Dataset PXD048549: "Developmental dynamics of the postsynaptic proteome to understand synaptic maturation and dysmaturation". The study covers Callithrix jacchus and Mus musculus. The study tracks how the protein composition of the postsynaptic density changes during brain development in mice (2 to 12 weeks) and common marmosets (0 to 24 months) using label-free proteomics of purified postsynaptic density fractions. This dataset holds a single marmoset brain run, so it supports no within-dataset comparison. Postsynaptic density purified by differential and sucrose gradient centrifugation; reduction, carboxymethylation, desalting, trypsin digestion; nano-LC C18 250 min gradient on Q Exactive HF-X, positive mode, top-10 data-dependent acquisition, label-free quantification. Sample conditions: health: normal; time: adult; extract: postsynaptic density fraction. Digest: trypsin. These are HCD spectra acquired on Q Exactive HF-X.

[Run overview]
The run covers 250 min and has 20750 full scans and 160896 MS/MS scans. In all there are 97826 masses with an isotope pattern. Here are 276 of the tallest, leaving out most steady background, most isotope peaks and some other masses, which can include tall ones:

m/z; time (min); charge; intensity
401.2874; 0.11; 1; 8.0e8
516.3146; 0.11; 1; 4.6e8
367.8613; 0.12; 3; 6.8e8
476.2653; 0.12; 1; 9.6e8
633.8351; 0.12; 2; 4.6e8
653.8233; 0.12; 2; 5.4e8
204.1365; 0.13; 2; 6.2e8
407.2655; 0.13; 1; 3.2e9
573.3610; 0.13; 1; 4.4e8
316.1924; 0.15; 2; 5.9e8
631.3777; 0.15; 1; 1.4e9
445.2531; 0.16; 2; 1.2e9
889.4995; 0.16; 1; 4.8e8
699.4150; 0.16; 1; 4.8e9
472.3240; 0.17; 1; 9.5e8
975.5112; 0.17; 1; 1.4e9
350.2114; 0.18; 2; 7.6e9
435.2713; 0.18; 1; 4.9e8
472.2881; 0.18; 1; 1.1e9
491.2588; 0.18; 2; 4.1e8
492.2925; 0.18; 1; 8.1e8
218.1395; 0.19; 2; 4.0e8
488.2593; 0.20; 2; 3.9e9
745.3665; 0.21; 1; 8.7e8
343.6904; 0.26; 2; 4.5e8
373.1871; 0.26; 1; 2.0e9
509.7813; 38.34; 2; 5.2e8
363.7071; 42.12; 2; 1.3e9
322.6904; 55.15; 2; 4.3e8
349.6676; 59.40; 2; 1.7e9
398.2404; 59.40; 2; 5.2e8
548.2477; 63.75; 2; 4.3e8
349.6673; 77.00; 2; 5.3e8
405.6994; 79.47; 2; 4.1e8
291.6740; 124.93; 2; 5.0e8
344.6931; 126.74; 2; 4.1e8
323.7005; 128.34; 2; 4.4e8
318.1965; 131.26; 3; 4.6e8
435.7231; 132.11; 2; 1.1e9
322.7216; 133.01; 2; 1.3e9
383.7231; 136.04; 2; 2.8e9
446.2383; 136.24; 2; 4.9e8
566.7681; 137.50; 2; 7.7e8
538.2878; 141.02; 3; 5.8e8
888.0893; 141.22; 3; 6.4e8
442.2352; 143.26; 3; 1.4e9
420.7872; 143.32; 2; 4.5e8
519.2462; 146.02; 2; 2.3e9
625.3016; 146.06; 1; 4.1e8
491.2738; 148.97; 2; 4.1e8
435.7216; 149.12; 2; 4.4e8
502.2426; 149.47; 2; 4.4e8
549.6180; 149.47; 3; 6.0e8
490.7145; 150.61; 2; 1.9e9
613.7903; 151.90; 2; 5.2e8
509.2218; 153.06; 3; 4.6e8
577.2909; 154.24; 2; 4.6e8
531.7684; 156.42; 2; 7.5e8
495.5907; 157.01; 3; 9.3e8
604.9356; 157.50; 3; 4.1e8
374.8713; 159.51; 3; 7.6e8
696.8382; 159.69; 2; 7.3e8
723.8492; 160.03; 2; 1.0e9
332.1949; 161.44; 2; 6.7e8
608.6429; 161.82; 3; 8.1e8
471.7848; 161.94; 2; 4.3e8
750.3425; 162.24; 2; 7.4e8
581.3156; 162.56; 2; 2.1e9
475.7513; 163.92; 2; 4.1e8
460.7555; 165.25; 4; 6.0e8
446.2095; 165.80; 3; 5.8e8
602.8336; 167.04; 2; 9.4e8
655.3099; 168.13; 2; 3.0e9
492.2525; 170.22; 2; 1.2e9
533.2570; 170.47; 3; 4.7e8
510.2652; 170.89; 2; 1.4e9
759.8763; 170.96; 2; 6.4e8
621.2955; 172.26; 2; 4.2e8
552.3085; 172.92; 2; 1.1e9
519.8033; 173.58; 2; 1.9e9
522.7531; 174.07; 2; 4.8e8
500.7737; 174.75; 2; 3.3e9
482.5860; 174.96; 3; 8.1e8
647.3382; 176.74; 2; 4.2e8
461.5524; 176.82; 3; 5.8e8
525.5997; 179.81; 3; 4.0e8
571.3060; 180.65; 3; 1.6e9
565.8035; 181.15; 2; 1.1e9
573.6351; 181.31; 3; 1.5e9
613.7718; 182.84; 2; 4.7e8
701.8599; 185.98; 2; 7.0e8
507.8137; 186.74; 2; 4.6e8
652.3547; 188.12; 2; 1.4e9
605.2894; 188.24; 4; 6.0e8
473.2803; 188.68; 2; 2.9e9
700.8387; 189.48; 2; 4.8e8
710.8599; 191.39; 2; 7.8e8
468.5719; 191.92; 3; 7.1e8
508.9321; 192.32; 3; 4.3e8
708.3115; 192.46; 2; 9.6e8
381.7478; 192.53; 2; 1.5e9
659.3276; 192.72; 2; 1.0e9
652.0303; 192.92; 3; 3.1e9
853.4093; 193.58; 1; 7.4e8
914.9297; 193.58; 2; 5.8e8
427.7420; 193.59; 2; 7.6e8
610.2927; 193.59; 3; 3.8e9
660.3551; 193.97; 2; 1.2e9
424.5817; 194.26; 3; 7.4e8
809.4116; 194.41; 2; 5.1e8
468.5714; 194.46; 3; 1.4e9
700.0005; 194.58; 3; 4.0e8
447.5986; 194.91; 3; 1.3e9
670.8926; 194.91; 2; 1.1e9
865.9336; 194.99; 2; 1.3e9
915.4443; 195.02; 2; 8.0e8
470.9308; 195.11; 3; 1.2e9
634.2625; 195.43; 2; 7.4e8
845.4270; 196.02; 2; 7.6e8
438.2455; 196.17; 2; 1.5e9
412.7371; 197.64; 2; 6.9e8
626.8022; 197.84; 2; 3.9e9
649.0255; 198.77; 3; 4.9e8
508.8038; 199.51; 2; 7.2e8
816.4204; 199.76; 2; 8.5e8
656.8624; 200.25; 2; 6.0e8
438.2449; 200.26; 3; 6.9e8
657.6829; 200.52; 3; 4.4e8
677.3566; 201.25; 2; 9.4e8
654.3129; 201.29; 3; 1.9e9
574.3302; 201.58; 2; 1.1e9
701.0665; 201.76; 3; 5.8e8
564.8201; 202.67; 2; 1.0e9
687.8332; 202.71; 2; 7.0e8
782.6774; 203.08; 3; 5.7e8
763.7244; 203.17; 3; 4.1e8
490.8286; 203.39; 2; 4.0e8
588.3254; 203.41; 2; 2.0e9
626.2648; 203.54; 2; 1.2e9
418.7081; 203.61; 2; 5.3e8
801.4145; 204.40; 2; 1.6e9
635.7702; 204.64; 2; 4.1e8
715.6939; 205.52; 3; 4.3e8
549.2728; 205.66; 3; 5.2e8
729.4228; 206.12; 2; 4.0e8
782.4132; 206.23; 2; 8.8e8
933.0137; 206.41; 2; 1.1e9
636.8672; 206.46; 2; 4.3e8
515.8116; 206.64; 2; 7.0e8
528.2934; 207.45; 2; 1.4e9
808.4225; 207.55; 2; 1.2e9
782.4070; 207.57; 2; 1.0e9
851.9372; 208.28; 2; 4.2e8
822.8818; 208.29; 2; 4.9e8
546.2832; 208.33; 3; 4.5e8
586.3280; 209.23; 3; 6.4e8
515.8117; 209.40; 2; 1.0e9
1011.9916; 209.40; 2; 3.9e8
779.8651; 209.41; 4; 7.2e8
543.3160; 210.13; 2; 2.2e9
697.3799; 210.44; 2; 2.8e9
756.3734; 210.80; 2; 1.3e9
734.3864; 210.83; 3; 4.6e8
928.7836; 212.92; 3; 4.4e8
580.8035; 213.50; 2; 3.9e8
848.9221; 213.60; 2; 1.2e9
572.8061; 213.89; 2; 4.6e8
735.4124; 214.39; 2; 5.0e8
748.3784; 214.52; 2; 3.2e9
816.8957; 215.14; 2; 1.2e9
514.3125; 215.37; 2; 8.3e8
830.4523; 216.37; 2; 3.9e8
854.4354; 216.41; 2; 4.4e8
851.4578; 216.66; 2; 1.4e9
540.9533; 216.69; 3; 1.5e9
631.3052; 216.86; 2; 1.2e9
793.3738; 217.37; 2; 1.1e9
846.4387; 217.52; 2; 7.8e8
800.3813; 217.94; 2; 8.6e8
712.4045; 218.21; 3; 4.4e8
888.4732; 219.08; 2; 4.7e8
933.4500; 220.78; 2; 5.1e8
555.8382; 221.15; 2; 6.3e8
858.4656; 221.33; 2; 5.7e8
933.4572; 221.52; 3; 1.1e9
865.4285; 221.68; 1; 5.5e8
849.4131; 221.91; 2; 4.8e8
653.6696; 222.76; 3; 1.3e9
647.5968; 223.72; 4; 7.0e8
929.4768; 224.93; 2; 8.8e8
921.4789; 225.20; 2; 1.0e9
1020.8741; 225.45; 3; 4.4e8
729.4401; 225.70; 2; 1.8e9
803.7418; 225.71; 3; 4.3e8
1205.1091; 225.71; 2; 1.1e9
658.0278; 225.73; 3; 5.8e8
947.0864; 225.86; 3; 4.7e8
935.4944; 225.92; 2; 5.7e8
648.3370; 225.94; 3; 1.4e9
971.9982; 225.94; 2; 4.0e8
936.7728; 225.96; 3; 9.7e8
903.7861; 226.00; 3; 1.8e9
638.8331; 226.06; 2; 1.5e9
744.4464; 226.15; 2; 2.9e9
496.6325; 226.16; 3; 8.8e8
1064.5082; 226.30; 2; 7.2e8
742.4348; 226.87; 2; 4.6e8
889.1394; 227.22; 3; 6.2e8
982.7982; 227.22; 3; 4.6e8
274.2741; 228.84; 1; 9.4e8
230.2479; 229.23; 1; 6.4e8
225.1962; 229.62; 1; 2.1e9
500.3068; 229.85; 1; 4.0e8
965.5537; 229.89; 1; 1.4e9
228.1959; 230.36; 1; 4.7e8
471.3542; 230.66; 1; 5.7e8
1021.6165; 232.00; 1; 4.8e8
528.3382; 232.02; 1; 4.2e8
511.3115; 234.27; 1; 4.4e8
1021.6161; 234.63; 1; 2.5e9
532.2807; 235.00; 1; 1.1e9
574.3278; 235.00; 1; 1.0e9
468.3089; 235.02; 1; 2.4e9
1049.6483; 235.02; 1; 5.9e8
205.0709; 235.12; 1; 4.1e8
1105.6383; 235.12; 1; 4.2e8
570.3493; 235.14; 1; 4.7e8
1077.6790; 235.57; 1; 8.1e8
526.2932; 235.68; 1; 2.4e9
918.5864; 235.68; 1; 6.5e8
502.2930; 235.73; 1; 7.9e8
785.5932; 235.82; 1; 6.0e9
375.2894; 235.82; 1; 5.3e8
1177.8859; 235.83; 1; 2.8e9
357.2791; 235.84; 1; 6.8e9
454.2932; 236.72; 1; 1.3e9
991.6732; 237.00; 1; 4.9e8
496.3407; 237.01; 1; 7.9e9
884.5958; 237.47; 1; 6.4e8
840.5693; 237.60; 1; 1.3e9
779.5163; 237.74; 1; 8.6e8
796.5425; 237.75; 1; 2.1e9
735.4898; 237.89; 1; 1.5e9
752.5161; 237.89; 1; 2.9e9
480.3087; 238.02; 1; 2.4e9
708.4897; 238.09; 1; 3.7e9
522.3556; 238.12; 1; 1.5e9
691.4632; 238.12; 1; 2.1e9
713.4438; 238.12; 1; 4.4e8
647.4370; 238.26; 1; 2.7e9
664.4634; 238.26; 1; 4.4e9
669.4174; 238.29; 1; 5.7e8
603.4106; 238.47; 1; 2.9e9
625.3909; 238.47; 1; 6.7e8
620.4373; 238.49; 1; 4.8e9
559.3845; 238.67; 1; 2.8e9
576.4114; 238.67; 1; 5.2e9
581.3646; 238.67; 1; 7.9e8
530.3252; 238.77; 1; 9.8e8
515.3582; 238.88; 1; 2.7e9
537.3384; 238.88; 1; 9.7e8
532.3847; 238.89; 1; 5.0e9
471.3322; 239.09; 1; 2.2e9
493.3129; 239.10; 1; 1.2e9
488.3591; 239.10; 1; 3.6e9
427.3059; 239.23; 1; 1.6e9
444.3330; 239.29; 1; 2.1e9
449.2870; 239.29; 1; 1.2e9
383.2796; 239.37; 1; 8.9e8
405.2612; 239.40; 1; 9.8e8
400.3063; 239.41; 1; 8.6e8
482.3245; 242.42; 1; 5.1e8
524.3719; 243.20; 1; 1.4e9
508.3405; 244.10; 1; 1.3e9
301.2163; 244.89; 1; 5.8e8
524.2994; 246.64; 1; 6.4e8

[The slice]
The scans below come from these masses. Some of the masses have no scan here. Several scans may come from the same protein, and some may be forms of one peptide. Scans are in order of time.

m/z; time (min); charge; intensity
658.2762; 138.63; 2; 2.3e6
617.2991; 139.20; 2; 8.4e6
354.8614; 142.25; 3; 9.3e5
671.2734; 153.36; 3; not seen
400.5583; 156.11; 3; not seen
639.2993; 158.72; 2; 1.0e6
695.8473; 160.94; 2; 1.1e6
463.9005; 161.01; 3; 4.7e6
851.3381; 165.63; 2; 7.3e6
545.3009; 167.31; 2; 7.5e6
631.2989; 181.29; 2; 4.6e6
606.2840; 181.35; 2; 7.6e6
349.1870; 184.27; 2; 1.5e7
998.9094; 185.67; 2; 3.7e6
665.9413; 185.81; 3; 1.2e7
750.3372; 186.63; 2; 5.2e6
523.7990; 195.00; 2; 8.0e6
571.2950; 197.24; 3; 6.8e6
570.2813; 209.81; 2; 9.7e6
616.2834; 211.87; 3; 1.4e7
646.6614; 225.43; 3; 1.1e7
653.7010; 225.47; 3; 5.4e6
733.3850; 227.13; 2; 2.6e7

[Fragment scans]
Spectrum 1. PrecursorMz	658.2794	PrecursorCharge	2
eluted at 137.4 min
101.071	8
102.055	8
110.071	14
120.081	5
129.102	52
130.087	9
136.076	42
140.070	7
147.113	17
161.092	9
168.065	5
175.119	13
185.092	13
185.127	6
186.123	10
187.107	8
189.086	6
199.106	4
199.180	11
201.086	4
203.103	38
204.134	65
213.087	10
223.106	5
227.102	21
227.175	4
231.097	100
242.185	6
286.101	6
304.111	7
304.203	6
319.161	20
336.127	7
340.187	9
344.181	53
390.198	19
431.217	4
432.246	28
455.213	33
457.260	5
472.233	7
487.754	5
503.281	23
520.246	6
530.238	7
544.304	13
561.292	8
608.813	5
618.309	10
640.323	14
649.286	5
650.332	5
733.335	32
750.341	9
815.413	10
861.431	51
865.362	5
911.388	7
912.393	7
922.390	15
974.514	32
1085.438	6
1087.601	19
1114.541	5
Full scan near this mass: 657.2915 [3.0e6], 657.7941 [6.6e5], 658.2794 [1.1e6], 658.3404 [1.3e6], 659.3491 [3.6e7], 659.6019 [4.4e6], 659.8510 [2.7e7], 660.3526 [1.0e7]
First choice: ETYGDTEAIC[+58.0055]R
Match confidence: 0.99
Source protein: Calcium-transporting ATPase (ATP2B2, U3DMP2)
Annotation: 102.055 (a1), 136.076 (imm Y), 175.119 (y1), 203.103 (a2), 213.087 (b2-H2O), 231.097 (b2), 336.127 (y2), 520.246 (y4), 649.286 (y5), 750.341 (y6), 865.362 (y7), 922.390 (y8), 1085.438 (y9)

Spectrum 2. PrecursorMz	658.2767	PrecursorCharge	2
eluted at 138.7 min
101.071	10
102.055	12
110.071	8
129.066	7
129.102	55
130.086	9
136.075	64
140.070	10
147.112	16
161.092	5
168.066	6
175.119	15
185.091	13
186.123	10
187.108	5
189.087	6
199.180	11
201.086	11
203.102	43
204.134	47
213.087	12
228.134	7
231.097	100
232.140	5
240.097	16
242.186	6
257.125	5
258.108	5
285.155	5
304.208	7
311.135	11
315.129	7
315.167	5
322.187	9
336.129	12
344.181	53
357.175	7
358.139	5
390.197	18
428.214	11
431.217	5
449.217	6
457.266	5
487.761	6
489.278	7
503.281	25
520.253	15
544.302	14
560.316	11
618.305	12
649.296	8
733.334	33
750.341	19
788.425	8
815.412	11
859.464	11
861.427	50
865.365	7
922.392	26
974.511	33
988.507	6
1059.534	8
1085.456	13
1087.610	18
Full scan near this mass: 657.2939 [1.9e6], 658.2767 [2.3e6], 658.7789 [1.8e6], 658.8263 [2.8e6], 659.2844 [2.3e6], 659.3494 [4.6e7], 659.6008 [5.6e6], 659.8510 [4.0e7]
Same precursor as scan 1. Shared peaks include scan 1's y1, y2, y4, y5, y6, y7, y8 and y9.
First choice: ETYGDTEAIC[+58.0055]R
Match confidence: 0.99
Source protein: Calcium-transporting ATPase (ATP2B2, U3DMP2)
Annotation: 102.055 (a1), 136.075 (imm Y), 175.119 (y1), 203.102 (a2), 213.087 (b2-H2O), 231.097 (b2), 336.129 (y2), 449.217 (y3), 520.253 (y4), 649.296 (y5), 750.341 (y6), 865.365 (y7), 922.392 (y8), 1085.456 (y9)

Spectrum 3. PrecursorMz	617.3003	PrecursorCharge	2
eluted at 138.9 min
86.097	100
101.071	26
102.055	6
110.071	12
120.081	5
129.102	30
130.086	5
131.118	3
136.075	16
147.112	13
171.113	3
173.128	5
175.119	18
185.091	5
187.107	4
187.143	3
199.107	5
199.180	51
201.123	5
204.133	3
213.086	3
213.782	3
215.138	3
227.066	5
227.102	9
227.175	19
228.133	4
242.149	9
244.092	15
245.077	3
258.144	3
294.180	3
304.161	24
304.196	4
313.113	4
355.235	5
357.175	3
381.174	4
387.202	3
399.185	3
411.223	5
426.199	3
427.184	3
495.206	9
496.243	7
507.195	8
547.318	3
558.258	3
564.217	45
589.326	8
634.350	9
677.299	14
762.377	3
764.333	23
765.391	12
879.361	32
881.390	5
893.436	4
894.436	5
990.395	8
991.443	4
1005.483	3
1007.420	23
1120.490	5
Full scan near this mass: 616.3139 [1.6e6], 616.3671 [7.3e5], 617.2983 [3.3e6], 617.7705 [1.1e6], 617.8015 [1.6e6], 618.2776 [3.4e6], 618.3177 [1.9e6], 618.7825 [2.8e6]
First choice: ILQDSLGGNC[+58.0055]R
Match confidence: 0.99
Source protein: Kinesin heavy chain isoform 5C (Kif5c, P28738, Mus musculus) (or a close relative)
Annotation: 86.097 (imm L/I), 101.071 (imm Q), 171.113 (int. LG), 173.128 (int. SL-CO), 175.119 (y1), 199.180 (a2), 201.123 (int. SL), 227.175 (b2), 228.133 (int. LGG), 242.149 (int. LQ), 244.092 (int. QD), 258.144 (int. SLG), 355.235 (b3), 357.175 (int. LQD), 495.206 (y9-H2O++), 507.195 (y4), 564.217 (y5), 677.299 (y6), 764.333 (y7), 879.361 (y8), 990.395 (y9-NH3), 1007.420 (y9)
Probable co-eluting peptide: EDPEMSTALSR (2+), giving 245.077 (b2), 547.318 (y5), 634.350 (y6), 765.391 (y7), 894.436 (y8)

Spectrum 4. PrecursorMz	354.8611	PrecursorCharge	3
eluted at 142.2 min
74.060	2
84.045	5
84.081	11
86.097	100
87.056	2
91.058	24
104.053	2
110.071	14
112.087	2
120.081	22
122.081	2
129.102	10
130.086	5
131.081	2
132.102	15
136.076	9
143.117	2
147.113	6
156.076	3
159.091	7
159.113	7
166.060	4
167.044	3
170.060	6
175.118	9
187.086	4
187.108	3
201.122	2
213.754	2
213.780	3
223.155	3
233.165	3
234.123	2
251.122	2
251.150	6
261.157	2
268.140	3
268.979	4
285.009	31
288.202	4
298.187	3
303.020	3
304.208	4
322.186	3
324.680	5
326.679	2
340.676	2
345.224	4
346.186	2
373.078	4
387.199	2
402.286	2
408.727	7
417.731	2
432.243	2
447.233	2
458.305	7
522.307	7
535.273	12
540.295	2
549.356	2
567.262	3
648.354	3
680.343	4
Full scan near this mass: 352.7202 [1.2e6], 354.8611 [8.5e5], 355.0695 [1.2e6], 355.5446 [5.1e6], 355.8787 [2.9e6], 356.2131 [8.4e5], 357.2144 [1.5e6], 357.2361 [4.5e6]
First choice: no confident match

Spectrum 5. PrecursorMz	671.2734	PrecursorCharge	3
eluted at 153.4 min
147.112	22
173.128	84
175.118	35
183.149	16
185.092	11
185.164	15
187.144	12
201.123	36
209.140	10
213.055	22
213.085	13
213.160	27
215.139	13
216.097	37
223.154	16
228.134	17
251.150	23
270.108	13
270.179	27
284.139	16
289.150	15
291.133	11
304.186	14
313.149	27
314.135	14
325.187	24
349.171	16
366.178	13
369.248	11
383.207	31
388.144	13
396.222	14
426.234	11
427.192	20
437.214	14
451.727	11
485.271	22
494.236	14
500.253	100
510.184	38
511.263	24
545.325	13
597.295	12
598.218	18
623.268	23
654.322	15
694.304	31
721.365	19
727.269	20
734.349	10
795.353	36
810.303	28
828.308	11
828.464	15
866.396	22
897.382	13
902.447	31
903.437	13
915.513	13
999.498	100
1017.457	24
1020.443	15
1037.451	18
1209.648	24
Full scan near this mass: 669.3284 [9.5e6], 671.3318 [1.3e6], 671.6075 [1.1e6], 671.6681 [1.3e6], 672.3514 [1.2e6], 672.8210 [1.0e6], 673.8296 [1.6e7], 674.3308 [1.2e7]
First choice: HLDAC[+58.0055]ETM[+15.9949]GNATAIC[+58.0055]SDK
Match confidence: 0.99
Source protein: Calcium-transporting ATPase (ATP2B2, U3DMP2) (or a close relative)
Annotation: 147.112 (y1), 223.154 (a2), 251.150 (b2), 349.171 (y3), 366.178 (b3), 437.214 (b4), 510.184 (y4), 623.268 (y5), 694.304 (y6), 727.269 (b6), 795.353 (y7), 810.303 (b7-H2O), 828.308 (b7), 866.396 (y8), 1037.451 (y10)

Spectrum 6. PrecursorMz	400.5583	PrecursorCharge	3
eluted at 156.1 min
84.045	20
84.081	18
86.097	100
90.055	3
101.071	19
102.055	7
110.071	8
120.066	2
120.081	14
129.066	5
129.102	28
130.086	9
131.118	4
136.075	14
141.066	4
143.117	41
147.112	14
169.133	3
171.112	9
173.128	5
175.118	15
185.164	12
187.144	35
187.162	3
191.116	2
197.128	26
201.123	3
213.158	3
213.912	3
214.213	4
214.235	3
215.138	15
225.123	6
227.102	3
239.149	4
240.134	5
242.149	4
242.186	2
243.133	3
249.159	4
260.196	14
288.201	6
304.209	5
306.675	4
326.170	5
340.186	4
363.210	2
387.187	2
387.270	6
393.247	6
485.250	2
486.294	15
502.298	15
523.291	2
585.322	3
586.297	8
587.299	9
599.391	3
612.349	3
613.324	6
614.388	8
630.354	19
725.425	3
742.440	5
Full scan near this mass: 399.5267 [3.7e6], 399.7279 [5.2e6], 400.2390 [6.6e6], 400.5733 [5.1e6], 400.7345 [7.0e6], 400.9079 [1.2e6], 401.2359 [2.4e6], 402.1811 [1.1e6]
First choice: not identified

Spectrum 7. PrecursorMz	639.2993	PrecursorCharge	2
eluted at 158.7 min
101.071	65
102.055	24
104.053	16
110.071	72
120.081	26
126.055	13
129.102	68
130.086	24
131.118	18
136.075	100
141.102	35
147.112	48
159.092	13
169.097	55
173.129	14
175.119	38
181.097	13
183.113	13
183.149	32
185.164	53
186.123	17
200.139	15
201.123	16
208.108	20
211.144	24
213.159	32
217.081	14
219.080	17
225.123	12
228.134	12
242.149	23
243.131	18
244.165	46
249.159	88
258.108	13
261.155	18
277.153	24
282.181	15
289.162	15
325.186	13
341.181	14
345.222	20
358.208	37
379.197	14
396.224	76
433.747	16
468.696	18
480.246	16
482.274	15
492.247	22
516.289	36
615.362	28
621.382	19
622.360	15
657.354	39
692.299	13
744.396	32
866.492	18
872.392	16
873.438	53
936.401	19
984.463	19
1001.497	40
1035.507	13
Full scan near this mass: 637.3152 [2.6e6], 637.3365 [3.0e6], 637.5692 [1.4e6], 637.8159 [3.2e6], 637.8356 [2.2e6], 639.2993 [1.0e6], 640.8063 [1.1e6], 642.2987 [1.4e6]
First choice: VIEPM[+15.9949]AC[+58.0055]DGLR
Match confidence: 0.90
Source protein: Calcium-transporting ATPase (ATP2B2, U3DMP2)
Annotation: 102.055 (imm E), 104.053 (imm M), 175.119 (y1), 185.164 (a2), 213.159 (b2), 345.222 (y3), 468.696 (y8++), 692.299 (y6), 872.392 (y8-CH4SO), 936.401 (y8)

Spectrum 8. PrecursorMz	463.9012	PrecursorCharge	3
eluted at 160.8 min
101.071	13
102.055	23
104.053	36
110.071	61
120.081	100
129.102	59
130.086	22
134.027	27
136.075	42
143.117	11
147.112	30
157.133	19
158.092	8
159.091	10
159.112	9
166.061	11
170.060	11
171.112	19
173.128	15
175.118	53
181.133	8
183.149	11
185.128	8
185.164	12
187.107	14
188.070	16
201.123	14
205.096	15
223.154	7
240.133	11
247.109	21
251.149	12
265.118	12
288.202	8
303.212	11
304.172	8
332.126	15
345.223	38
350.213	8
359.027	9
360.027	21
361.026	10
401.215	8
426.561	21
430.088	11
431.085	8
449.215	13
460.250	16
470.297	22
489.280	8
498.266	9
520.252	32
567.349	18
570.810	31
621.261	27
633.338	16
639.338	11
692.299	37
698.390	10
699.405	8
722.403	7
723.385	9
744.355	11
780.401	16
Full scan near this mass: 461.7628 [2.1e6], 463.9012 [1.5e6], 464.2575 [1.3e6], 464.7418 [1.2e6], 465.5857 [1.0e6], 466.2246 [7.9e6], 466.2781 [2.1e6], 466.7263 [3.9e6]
Compared with scan 7, this peptide measures about 112.10 Da heavier. Shared peaks include that scan's y1, y3 and y6.
First choice: KVIEPMAC[+58.0055]DGLR
Match confidence: 0.99
Source protein: Calcium-transporting ATPase (ATP2B2, U3DMP2)
Annotation: 102.055 (imm E), 104.053 (imm M), 158.092 (y1-NH3), 175.118 (y1), 288.202 (y2), 345.223 (y3), 460.250 (y4), 470.297 (b4), 567.349 (b5), 621.261 (y5), 692.299 (y6), 698.390 (b6)

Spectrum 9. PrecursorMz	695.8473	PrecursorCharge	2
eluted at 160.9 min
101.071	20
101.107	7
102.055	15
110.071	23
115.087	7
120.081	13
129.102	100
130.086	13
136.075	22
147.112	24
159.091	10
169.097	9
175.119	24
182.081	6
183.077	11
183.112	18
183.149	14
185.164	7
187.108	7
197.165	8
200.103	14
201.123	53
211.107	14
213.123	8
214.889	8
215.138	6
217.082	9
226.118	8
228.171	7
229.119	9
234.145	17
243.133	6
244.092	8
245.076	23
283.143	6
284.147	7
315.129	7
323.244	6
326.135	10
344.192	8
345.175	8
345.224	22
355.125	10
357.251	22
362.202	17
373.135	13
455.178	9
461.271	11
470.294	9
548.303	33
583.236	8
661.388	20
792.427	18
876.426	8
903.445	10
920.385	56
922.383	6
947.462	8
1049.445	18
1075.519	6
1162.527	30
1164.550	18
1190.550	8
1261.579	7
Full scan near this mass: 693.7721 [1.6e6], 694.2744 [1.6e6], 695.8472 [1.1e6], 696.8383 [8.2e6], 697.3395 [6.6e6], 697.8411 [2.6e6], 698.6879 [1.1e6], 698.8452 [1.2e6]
First choice: KVIEPMAC[+58.0055]DGLR at M+1
Match confidence: 0.99
Source protein: Calcium-transporting ATPase (ATP2B2, U3DMP2)
Annotation: 101.107 (a1), 102.055 (imm E), 175.119 (y1), 228.171 (b2), 323.244 (b3-H2O), 345.224 (y3), 470.294 (b4), 920.385 (y8), 1049.445 (y9), 1162.527 (y10), 1261.579 (y11)

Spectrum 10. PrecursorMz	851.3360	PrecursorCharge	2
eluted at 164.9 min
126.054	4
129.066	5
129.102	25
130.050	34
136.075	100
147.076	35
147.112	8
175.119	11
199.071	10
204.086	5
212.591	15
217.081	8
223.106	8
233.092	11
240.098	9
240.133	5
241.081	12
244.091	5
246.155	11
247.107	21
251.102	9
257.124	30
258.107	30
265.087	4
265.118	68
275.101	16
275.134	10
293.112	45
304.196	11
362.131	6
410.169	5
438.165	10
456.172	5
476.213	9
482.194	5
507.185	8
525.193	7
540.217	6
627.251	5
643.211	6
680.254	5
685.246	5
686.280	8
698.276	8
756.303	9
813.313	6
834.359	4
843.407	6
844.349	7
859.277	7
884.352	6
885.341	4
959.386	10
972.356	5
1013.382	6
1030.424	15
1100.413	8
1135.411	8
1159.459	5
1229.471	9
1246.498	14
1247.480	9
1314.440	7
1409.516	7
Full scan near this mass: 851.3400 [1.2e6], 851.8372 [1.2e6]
First choice: none found

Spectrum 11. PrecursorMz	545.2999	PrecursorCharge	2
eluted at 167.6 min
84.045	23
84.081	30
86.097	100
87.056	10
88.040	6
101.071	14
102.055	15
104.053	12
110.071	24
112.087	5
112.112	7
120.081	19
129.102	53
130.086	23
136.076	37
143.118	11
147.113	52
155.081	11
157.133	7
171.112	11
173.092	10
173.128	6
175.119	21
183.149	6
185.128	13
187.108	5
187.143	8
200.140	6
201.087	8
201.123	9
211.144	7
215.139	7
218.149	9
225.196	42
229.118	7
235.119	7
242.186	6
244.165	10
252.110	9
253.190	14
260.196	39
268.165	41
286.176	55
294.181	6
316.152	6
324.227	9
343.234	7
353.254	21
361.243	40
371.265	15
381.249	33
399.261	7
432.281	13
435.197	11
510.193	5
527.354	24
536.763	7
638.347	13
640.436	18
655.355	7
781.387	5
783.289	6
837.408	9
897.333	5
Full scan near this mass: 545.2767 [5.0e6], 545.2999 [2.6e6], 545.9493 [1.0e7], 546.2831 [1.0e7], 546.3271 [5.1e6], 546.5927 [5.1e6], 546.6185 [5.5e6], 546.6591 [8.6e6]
First choice: IPLGQEYAAK
Match confidence: 0.75
Close rivals: something unlisted (0.25)
Annotation: 84.045 (imm E-H2O), 84.081 (imm K-NH3), 86.097 (imm L/I), 101.071 (imm Q), 102.055 (imm E), 129.102 (y1-H2O), 130.086 (y1-NH3), 136.076 (imm Y), 147.113 (y1), 183.149 (a2), 200.140 (y2-H2O), 201.123 (y2-NH3), 211.144 (b2), 218.149 (y2), 268.165 (int. PLG), 324.227 (b3), 353.254 (a4), 381.249 (b4), 638.347 (b6)

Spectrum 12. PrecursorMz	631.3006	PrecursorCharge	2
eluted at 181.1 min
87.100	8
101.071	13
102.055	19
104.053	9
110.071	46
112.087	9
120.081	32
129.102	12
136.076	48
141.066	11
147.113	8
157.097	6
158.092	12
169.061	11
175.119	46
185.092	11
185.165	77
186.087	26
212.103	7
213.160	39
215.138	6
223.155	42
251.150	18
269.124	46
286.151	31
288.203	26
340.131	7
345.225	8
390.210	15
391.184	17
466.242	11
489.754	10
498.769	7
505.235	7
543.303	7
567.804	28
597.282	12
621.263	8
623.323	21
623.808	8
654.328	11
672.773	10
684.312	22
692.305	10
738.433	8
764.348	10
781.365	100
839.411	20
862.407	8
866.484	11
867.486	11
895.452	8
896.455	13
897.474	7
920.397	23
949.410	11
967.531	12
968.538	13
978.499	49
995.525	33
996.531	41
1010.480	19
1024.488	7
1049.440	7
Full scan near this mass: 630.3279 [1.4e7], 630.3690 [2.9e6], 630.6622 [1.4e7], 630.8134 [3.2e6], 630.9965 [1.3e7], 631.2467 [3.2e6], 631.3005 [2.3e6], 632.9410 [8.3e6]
Relative to scan 7, this peptide measures about 16.00 Da lighter. Recurring here: that scan's b2, y1, y3 and y6. Shifted by that mass: scan 7's y8 to 920.397.
First choice: VIEPMAC[+58.0055]DGLR
Match confidence: 0.99
Source protein: Calcium-transporting ATPase (ATP2B2, U3DMP2)
Annotation: 102.055 (imm E), 104.053 (imm M), 112.087 (imm R-NH3), 158.092 (y1-NH3), 175.119 (y1), 185.165 (a2), 213.160 (b2), 288.203 (y2), 345.225 (y3), 621.263 (y5), 623.323 (b6-H2O), 692.305 (y6), 920.397 (y8), 1049.440 (y9)
Probable co-eluting peptide: VLSRPNAQELPSMYQR (3+), giving 466.242 (y3), 597.282 (y4), 684.312 (y5), 781.365 (y6), 866.484 (b8), 995.525 (b9)

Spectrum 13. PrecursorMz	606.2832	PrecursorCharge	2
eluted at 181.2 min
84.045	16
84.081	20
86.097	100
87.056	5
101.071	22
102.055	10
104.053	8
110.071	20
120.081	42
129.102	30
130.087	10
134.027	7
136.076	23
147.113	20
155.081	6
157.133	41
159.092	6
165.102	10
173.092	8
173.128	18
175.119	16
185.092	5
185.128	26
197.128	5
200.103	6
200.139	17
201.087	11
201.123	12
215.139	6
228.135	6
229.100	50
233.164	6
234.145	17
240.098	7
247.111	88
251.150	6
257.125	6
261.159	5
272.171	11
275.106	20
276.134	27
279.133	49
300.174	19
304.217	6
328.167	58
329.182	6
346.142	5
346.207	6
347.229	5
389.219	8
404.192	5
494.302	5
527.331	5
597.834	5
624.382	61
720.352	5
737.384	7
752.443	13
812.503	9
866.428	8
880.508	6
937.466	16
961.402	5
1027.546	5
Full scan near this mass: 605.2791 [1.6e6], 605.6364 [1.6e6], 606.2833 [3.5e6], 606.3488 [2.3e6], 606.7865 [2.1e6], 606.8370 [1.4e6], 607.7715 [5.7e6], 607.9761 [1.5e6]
First choice: C[+58.0055]LAEQDFISK
Match confidence: 0.95
Source protein: Exocyst complex component 1 (EXOC1, A0A2R8MK81)
Annotation: 84.045 (imm E-H2O), 84.081 (imm K-NH3), 86.097 (imm L/I), 101.071 (imm Q), 102.055 (imm E), 120.081 (imm F), 129.102 (y1-H2O), 130.087 (y1-NH3), 134.027 (a1), 147.113 (y1), 234.145 (y2), 247.111 (a2), 275.106 (b2), 346.142 (b3), 347.229 (y3), 494.302 (y4), 720.352 (y6-NH3), 737.384 (y6), 866.428 (y7), 937.466 (y8), 961.402 (b8-NH3)

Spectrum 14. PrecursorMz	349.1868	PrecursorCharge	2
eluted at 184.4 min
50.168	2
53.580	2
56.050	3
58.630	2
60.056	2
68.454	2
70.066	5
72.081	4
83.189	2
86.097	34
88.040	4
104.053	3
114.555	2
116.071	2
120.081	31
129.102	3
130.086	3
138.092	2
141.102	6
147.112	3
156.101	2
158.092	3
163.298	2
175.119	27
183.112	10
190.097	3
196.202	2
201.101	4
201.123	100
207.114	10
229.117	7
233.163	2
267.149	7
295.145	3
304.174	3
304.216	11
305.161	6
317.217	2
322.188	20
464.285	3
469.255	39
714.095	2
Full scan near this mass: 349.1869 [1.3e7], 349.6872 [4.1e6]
First choice: none found

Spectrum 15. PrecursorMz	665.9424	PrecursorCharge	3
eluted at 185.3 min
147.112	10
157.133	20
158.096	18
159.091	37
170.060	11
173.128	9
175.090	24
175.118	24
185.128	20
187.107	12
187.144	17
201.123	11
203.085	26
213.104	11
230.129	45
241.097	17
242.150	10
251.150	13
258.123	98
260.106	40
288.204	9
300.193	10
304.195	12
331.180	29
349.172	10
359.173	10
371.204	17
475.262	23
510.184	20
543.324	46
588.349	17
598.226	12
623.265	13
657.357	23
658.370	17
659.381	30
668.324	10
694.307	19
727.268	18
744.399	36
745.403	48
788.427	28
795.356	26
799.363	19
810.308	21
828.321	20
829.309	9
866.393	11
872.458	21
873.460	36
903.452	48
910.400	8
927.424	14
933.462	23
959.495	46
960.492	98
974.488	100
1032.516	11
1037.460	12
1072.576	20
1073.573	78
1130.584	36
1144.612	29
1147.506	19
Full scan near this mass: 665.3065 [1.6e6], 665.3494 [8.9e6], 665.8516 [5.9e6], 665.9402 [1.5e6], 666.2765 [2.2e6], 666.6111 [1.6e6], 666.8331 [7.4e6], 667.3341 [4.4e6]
Relative to scan 5, this peptide measures about 15.99 Da lighter. The peaks in common include that scan's y1, y3, y4, y5, y6, y7, y8 and y10.
First choice: HLDAC[+58.0055]ETMGNATAIC[+58.0055]SDK
Match confidence: 0.90
Source protein: Calcium-transporting ATPase (ATP2B2, U3DMP2) (or a close relative)
Annotation: 147.112 (y1), 175.090 (y3++), 251.150 (b2), 349.172 (y3), 510.184 (y4), 598.226 (b5), 623.265 (y5), 694.307 (y6), 727.268 (b6), 795.356 (y7), 810.308 (b7-H2O), 828.321 (b7), 866.393 (y8), 1037.460 (y10)

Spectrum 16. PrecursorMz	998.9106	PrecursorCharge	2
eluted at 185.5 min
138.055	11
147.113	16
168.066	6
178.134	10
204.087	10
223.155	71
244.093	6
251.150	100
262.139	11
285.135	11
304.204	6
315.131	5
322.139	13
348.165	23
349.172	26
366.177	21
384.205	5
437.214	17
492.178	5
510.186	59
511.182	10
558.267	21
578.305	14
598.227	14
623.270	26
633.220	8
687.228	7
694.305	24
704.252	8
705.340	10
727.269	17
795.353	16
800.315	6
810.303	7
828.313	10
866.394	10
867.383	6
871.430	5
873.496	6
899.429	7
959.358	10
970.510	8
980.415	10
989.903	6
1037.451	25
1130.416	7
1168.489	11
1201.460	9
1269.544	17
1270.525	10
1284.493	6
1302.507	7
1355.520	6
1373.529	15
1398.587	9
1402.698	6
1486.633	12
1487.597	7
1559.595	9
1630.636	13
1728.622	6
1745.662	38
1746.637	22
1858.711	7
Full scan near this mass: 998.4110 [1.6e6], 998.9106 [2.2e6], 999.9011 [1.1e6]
First choice: HLDAC[+58.0055]ETMGNATAIC[+58.0055]SDK at M+1
Match confidence: 0.99
Source protein: Calcium-transporting ATPase (ATP2B2, U3DMP2) (or a close relative)
Annotation: 147.113 (y1), 223.155 (a2), 251.150 (b2), 262.139 (y2), 348.165 (b3-H2O), 349.172 (y3), 366.177 (b3), 437.214 (b4), 492.178 (y4-H2O), 510.186 (y4), 598.227 (b5), 623.270 (y5), 694.305 (y6), 727.269 (b6), 795.353 (y7), 810.303 (b7-H2O), 828.313 (b7), 866.394 (y8), 959.358 (b8), 989.903 (precursor-NH3++), 1037.451 (y10), 1130.416 (b10), 1168.489 (y11), 1201.460 (b11), 1269.544 (y12), 1284.493 (b12-H2O), 1302.507 (b12), 1355.520 (b13-H2O), 1398.587 (y13), 1486.633 (b14), 1559.595 (y14), 1630.636 (y15), 1728.622 (y16-NH3), 1745.662 (y16)

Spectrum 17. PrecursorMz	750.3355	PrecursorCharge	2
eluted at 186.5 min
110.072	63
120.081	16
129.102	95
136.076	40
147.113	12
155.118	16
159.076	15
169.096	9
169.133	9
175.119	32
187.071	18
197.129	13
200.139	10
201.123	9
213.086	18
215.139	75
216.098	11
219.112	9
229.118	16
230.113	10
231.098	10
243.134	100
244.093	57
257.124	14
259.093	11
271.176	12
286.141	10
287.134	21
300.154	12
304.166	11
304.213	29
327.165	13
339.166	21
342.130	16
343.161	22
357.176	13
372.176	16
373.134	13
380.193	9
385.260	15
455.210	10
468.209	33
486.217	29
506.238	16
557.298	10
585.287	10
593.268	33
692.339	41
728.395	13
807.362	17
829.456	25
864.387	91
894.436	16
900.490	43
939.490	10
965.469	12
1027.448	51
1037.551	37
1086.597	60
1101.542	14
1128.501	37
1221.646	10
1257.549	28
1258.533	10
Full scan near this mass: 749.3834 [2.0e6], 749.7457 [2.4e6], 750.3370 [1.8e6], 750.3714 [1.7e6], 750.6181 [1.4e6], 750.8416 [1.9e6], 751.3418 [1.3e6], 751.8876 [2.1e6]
First choice: IEETYGDVSGLC[+58.0055]R
Match confidence: 0.99
Source protein: a variant or close relative of Calcium-transporting ATPase (ATP2B2, U3DMP2)
Annotation: 136.076 (imm Y), 175.119 (y1), 215.139 (a2), 243.134 (b2), 372.176 (b3), 455.210 (b4-H2O), 506.238 (y4), 593.268 (y5), 692.339 (y6), 807.362 (y7), 864.387 (y8), 1027.448 (y9), 1128.501 (y10), 1257.549 (y11)

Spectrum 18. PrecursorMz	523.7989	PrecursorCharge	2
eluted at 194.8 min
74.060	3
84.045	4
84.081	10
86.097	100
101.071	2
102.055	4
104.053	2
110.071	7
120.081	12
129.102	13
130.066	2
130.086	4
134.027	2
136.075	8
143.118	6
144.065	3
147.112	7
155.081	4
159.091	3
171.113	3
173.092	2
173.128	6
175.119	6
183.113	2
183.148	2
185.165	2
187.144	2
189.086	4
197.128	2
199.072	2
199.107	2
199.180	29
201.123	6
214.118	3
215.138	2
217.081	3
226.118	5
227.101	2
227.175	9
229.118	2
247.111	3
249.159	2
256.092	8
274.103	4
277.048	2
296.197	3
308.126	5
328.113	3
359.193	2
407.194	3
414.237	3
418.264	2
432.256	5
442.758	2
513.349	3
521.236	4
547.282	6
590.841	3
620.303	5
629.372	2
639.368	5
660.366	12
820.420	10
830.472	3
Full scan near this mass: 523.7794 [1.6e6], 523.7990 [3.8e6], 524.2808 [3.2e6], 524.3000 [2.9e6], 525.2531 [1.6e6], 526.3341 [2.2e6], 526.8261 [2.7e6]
First choice: LLSIVNVC[+58.0055]K
Match confidence: 0.99
Source protein: Exocyst complex component 1 (EXOC1, A0A2R8MK81)
Annotation: 84.081 (imm K-NH3), 86.097 (imm L/I), 129.102 (y1-H2O), 130.086 (y1-NH3), 147.112 (y1), 173.128 (int. LS-CO), 183.113 (int. LS-H2O), 199.180 (a2), 201.123 (int. LS), 214.118 (int. VN), 227.175 (b2), 296.197 (b3-H2O), 308.126 (y2), 407.194 (y3), 414.237 (int. SIVN), 521.236 (y4), 620.303 (y5), 820.420 (y7)

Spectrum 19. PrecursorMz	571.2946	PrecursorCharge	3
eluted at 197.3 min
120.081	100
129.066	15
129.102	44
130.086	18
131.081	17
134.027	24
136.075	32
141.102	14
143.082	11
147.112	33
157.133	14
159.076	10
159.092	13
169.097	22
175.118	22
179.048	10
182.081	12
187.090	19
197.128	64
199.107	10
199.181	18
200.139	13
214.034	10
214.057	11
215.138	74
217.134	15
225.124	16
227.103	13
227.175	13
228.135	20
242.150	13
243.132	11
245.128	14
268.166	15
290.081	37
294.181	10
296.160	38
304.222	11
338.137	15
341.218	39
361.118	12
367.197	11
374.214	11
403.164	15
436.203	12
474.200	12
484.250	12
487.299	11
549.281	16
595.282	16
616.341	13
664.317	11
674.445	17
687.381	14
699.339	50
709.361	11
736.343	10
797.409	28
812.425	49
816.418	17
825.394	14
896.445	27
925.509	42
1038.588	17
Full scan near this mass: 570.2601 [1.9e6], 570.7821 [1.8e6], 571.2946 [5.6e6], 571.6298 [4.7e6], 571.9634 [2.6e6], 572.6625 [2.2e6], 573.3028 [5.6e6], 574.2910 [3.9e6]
First choice: ELAAC[+58.0055]QLLISQHEAK
Match confidence: 0.99
Source protein: Kinesin heavy chain isoform 5C (Kif5c, P28738, Mus musculus)
Annotation: 129.102 (y1-H2O), 130.086 (y1-NH3), 147.112 (y1), 200.139 (y2-H2O), 215.138 (a2), 225.124 (b2-H2O), 243.132 (b2), 296.160 (b3-H2O), 361.118 (int. AC[+58.0055]Q), 367.197 (b4-H2O), 403.164 (int. C[+58.0055]QL), 474.200 (int. AC[+58.0055]QL), 484.250 (y4), 595.282 (y5-NH3), 699.339 (y6), 812.425 (y7), 925.509 (y8), 1038.588 (y9)

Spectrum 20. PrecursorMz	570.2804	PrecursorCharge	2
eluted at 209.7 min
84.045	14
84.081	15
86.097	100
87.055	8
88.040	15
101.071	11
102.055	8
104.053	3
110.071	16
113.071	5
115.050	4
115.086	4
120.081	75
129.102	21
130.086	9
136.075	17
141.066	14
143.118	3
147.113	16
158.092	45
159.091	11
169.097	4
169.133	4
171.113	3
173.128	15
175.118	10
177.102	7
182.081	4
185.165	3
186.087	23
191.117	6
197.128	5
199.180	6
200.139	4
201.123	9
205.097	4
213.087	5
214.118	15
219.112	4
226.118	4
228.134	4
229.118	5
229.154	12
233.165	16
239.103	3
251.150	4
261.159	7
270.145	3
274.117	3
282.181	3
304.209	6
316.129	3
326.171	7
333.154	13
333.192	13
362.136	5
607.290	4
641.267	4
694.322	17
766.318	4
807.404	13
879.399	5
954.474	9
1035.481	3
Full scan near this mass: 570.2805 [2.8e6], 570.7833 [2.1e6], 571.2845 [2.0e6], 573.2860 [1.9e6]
First choice: NAFISC[+58.0055]IWK
Match confidence: 0.99
Source protein: Exocyst complex component 1 (EXOC1, A0A2R8MK81)
Annotation: 84.081 (imm K-NH3), 86.097 (imm L/I), 87.055 (a1), 120.081 (imm F), 129.102 (y1-H2O), 130.086 (y1-NH3), 147.113 (y1), 158.092 (a2), 159.091 (imm W), 173.128 (int. IS-CO), 186.087 (b2), 191.117 (int. AF-CO), 201.123 (int. IS), 219.112 (int. AF), 233.165 (int. FI-CO), 261.159 (int. FI), 316.129 (b3-NH3), 333.154 (b3), 333.192 (y2), 362.136 (int. ISC[+58.0055]), 607.290 (y4), 694.322 (y5), 807.404 (y6), 954.474 (y7)

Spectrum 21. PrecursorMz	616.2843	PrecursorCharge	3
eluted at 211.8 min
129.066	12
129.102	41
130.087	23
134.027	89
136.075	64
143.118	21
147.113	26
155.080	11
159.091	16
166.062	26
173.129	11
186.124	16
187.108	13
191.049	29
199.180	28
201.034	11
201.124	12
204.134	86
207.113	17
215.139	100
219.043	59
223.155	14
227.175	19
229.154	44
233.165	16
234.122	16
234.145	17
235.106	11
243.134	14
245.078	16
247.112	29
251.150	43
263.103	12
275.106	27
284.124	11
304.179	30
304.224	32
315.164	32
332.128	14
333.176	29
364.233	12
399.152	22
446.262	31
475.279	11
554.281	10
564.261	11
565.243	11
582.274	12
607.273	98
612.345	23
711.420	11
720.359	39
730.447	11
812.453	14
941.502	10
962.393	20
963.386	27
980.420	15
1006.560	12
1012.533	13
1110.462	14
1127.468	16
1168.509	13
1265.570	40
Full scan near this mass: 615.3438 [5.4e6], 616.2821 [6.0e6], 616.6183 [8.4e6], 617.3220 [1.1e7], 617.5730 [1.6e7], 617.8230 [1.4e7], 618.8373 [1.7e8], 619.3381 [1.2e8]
First choice: C[+58.0055]GIIHPGEDFLC[+58.0055]LEGK
Match confidence: 0.50
Close rivals: C[+58.0055]GILHPGEDFLC[+58.0055]LEGK (0.50)
Source protein: Calcium-transporting ATPase (ATP2B2, U3DMP2) (or a close relative)
Annotation under the best match: 129.102 (y1-H2O), 130.087 (y1-NH3), 134.027 (a1), 147.113 (y1), 155.080 (int. PG), 186.124 (y2-H2O), 187.108 (y2-NH3), 191.049 (a2), 199.180 (int. II-CO), 201.034 (b2-H2O), 204.134 (y2), 215.139 (int. LE-CO), 219.043 (b2), 223.155 (int. IH-CO), 227.175 (int. II), 235.106 (int. DF-CO), 243.134 (int. LE), 245.078 (int. ED), 247.112 (int. LC[+58.0055]-CO), 251.150 (int. IH), 263.103 (int. DF), 275.106 (int. LC[+58.0055]), 284.124 (int. PGE), 315.164 (y3-H2O), 332.128 (b3), 333.176 (y3), 364.233 (int. IIH), 399.152 (int. PGED), 446.262 (y4), 564.261 (b5-H2O), 582.274 (b5), 607.273 (y5), 720.359 (y6), 962.393 (b9-H2O), 980.420 (b9), 1168.509 (y10), 1265.570 (y11)

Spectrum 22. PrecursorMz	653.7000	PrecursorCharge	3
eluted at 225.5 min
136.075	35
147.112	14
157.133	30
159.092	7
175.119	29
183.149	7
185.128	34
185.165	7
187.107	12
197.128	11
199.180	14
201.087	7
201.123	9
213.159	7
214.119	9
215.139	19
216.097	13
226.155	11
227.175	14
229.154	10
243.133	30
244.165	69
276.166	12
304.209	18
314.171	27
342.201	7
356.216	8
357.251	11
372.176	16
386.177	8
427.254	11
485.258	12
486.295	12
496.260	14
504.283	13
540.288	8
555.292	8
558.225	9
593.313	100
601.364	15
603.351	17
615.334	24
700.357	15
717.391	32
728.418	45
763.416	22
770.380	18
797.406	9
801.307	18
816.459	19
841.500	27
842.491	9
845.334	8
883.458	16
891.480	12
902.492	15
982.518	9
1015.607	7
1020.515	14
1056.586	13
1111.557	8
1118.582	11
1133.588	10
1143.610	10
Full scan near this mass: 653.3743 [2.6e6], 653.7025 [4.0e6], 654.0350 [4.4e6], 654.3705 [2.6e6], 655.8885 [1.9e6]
First choice: KIDFVNVSSQLLEELPK
Match confidence: 0.99
Source protein: Exocyst complex component 1 (EXOC1, A0A2R8MK81)
Annotation: 147.112 (y1), 226.155 (y2-H2O), 244.165 (y2), 356.216 (int. LLE), 357.251 (y3), 372.176 (int. LEE), 485.258 (int. LLEE), 486.295 (y4), 504.283 (b4), 603.351 (b5), 615.334 (y5), 700.357 (b6-NH3), 717.391 (b6), 728.418 (y6), 816.459 (b7), 841.500 (y7), 1056.586 (y9), 1118.582 (b10)

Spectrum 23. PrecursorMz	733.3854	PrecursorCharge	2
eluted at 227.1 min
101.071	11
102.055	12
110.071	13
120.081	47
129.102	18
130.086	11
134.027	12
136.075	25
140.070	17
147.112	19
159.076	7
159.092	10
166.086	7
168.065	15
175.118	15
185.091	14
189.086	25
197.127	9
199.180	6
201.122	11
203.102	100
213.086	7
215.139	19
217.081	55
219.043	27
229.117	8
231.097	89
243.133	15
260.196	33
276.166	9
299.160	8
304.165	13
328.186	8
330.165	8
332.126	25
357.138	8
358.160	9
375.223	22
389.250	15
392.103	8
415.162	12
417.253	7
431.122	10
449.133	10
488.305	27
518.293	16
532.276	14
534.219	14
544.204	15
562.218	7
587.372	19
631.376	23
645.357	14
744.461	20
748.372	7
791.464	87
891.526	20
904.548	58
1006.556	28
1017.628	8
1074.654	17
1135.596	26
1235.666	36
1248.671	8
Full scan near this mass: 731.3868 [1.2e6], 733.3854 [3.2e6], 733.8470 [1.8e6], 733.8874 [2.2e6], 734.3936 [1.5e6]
First choice: TEC[+58.0055]GLLGFVLDLK
Match confidence: 0.99
Source protein: Calcium-transporting ATPase (ATP2B2, U3DMP2)
Annotation: 102.055 (imm E), 120.081 (imm F), 129.102 (y1-H2O), 130.086 (y1-NH3), 147.112 (y1), 201.122 (int. LD-CO), 203.102 (a2), 213.086 (b2-H2O), 219.043 (int. C[+58.0055]G), 229.117 (int. LD), 231.097 (b2), 260.196 (y2), 304.165 (int. GFV), 328.186 (int. VLD), 332.126 (int. C[+58.0055]GL), 375.223 (y3), 431.122 (b4-H2O), 449.133 (b4), 488.305 (y4), 534.219 (a5), 544.204 (b5-H2O), 562.218 (b5), 587.372 (y5), 791.464 (y7), 904.548 (y8), 1017.628 (y9), 1074.654 (y10), 1235.666 (y11)

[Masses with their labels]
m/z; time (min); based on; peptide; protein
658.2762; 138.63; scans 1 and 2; ETYGDTEAIC[+58.0055]R; ATP2B2
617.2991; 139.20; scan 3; ILQDSLGGNC[+58.0055]R; Kif5c (or a close relative)
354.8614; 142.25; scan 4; unlabelled; -
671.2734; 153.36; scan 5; HLDAC[+58.0055]ETM[+15.9949]GNATAIC[+58.0055]SDK; ATP2B2 (or a close relative)
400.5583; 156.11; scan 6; unlabelled; -
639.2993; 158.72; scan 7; VIEPM[+15.9949]AC[+58.0055]DGLR; ATP2B2
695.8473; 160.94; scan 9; KVIEPMAC[+58.0055]DGLR at M+1; ATP2B2
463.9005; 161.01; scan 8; KVIEPMAC[+58.0055]DGLR; ATP2B2
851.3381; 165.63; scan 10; unlabelled; -
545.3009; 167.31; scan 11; IPLGQEYAAK (uncertain); -
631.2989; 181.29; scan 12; VIEPMAC[+58.0055]DGLR; ATP2B2
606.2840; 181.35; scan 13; C[+58.0055]LAEQDFISK; EXOC1
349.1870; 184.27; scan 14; unlabelled; -
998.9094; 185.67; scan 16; HLDAC[+58.0055]ETMGNATAIC[+58.0055]SDK at M+1; ATP2B2 (or a close relative)
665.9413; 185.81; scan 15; HLDAC[+58.0055]ETMGNATAIC[+58.0055]SDK; ATP2B2 (or a close relative)
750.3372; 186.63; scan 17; IEETYGDVSGLC[+58.0055]R; a variant or close relative of ATP2B2
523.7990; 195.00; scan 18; LLSIVNVC[+58.0055]K; EXOC1
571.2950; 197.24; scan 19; ELAAC[+58.0055]QLLISQHEAK; Kif5c
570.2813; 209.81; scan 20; NAFISC[+58.0055]IWK; EXOC1
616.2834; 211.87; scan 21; C[+58.0055]GIIHPGEDFLC[+58.0055]LEGK (I or L uncertain); ATP2B2 (or a close relative)
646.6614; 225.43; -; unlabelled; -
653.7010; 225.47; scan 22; KIDFVNVSSQLLEELPK; EXOC1
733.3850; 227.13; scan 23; TEC[+58.0055]GLLGFVLDLK; ATP2B2

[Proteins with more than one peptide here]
- Scans 1, 2, 5, 7, 8, 9, 12, 15, 16, 17, 21 and 23: 7 peptides of Calcium-transporting ATPase (ATP2B2, U3DMP2) or of its close relatives.
- Scans 3 and 19: 2 peptides of Kinesin heavy chain isoform 5C (Kif5c, P28738, Mus musculus). These scans cover residues 287-297 and 624-638 of its 956 residues. 1 of the peptides could also come from a close relative.
- Scans 13, 18, 20 and 22: 4 peptides of Exocyst complex component 1 (EXOC1, A0A2R8MK81). These scans cover residues 20-28, 109-117, 126-142 and 551-560 of its 919 residues.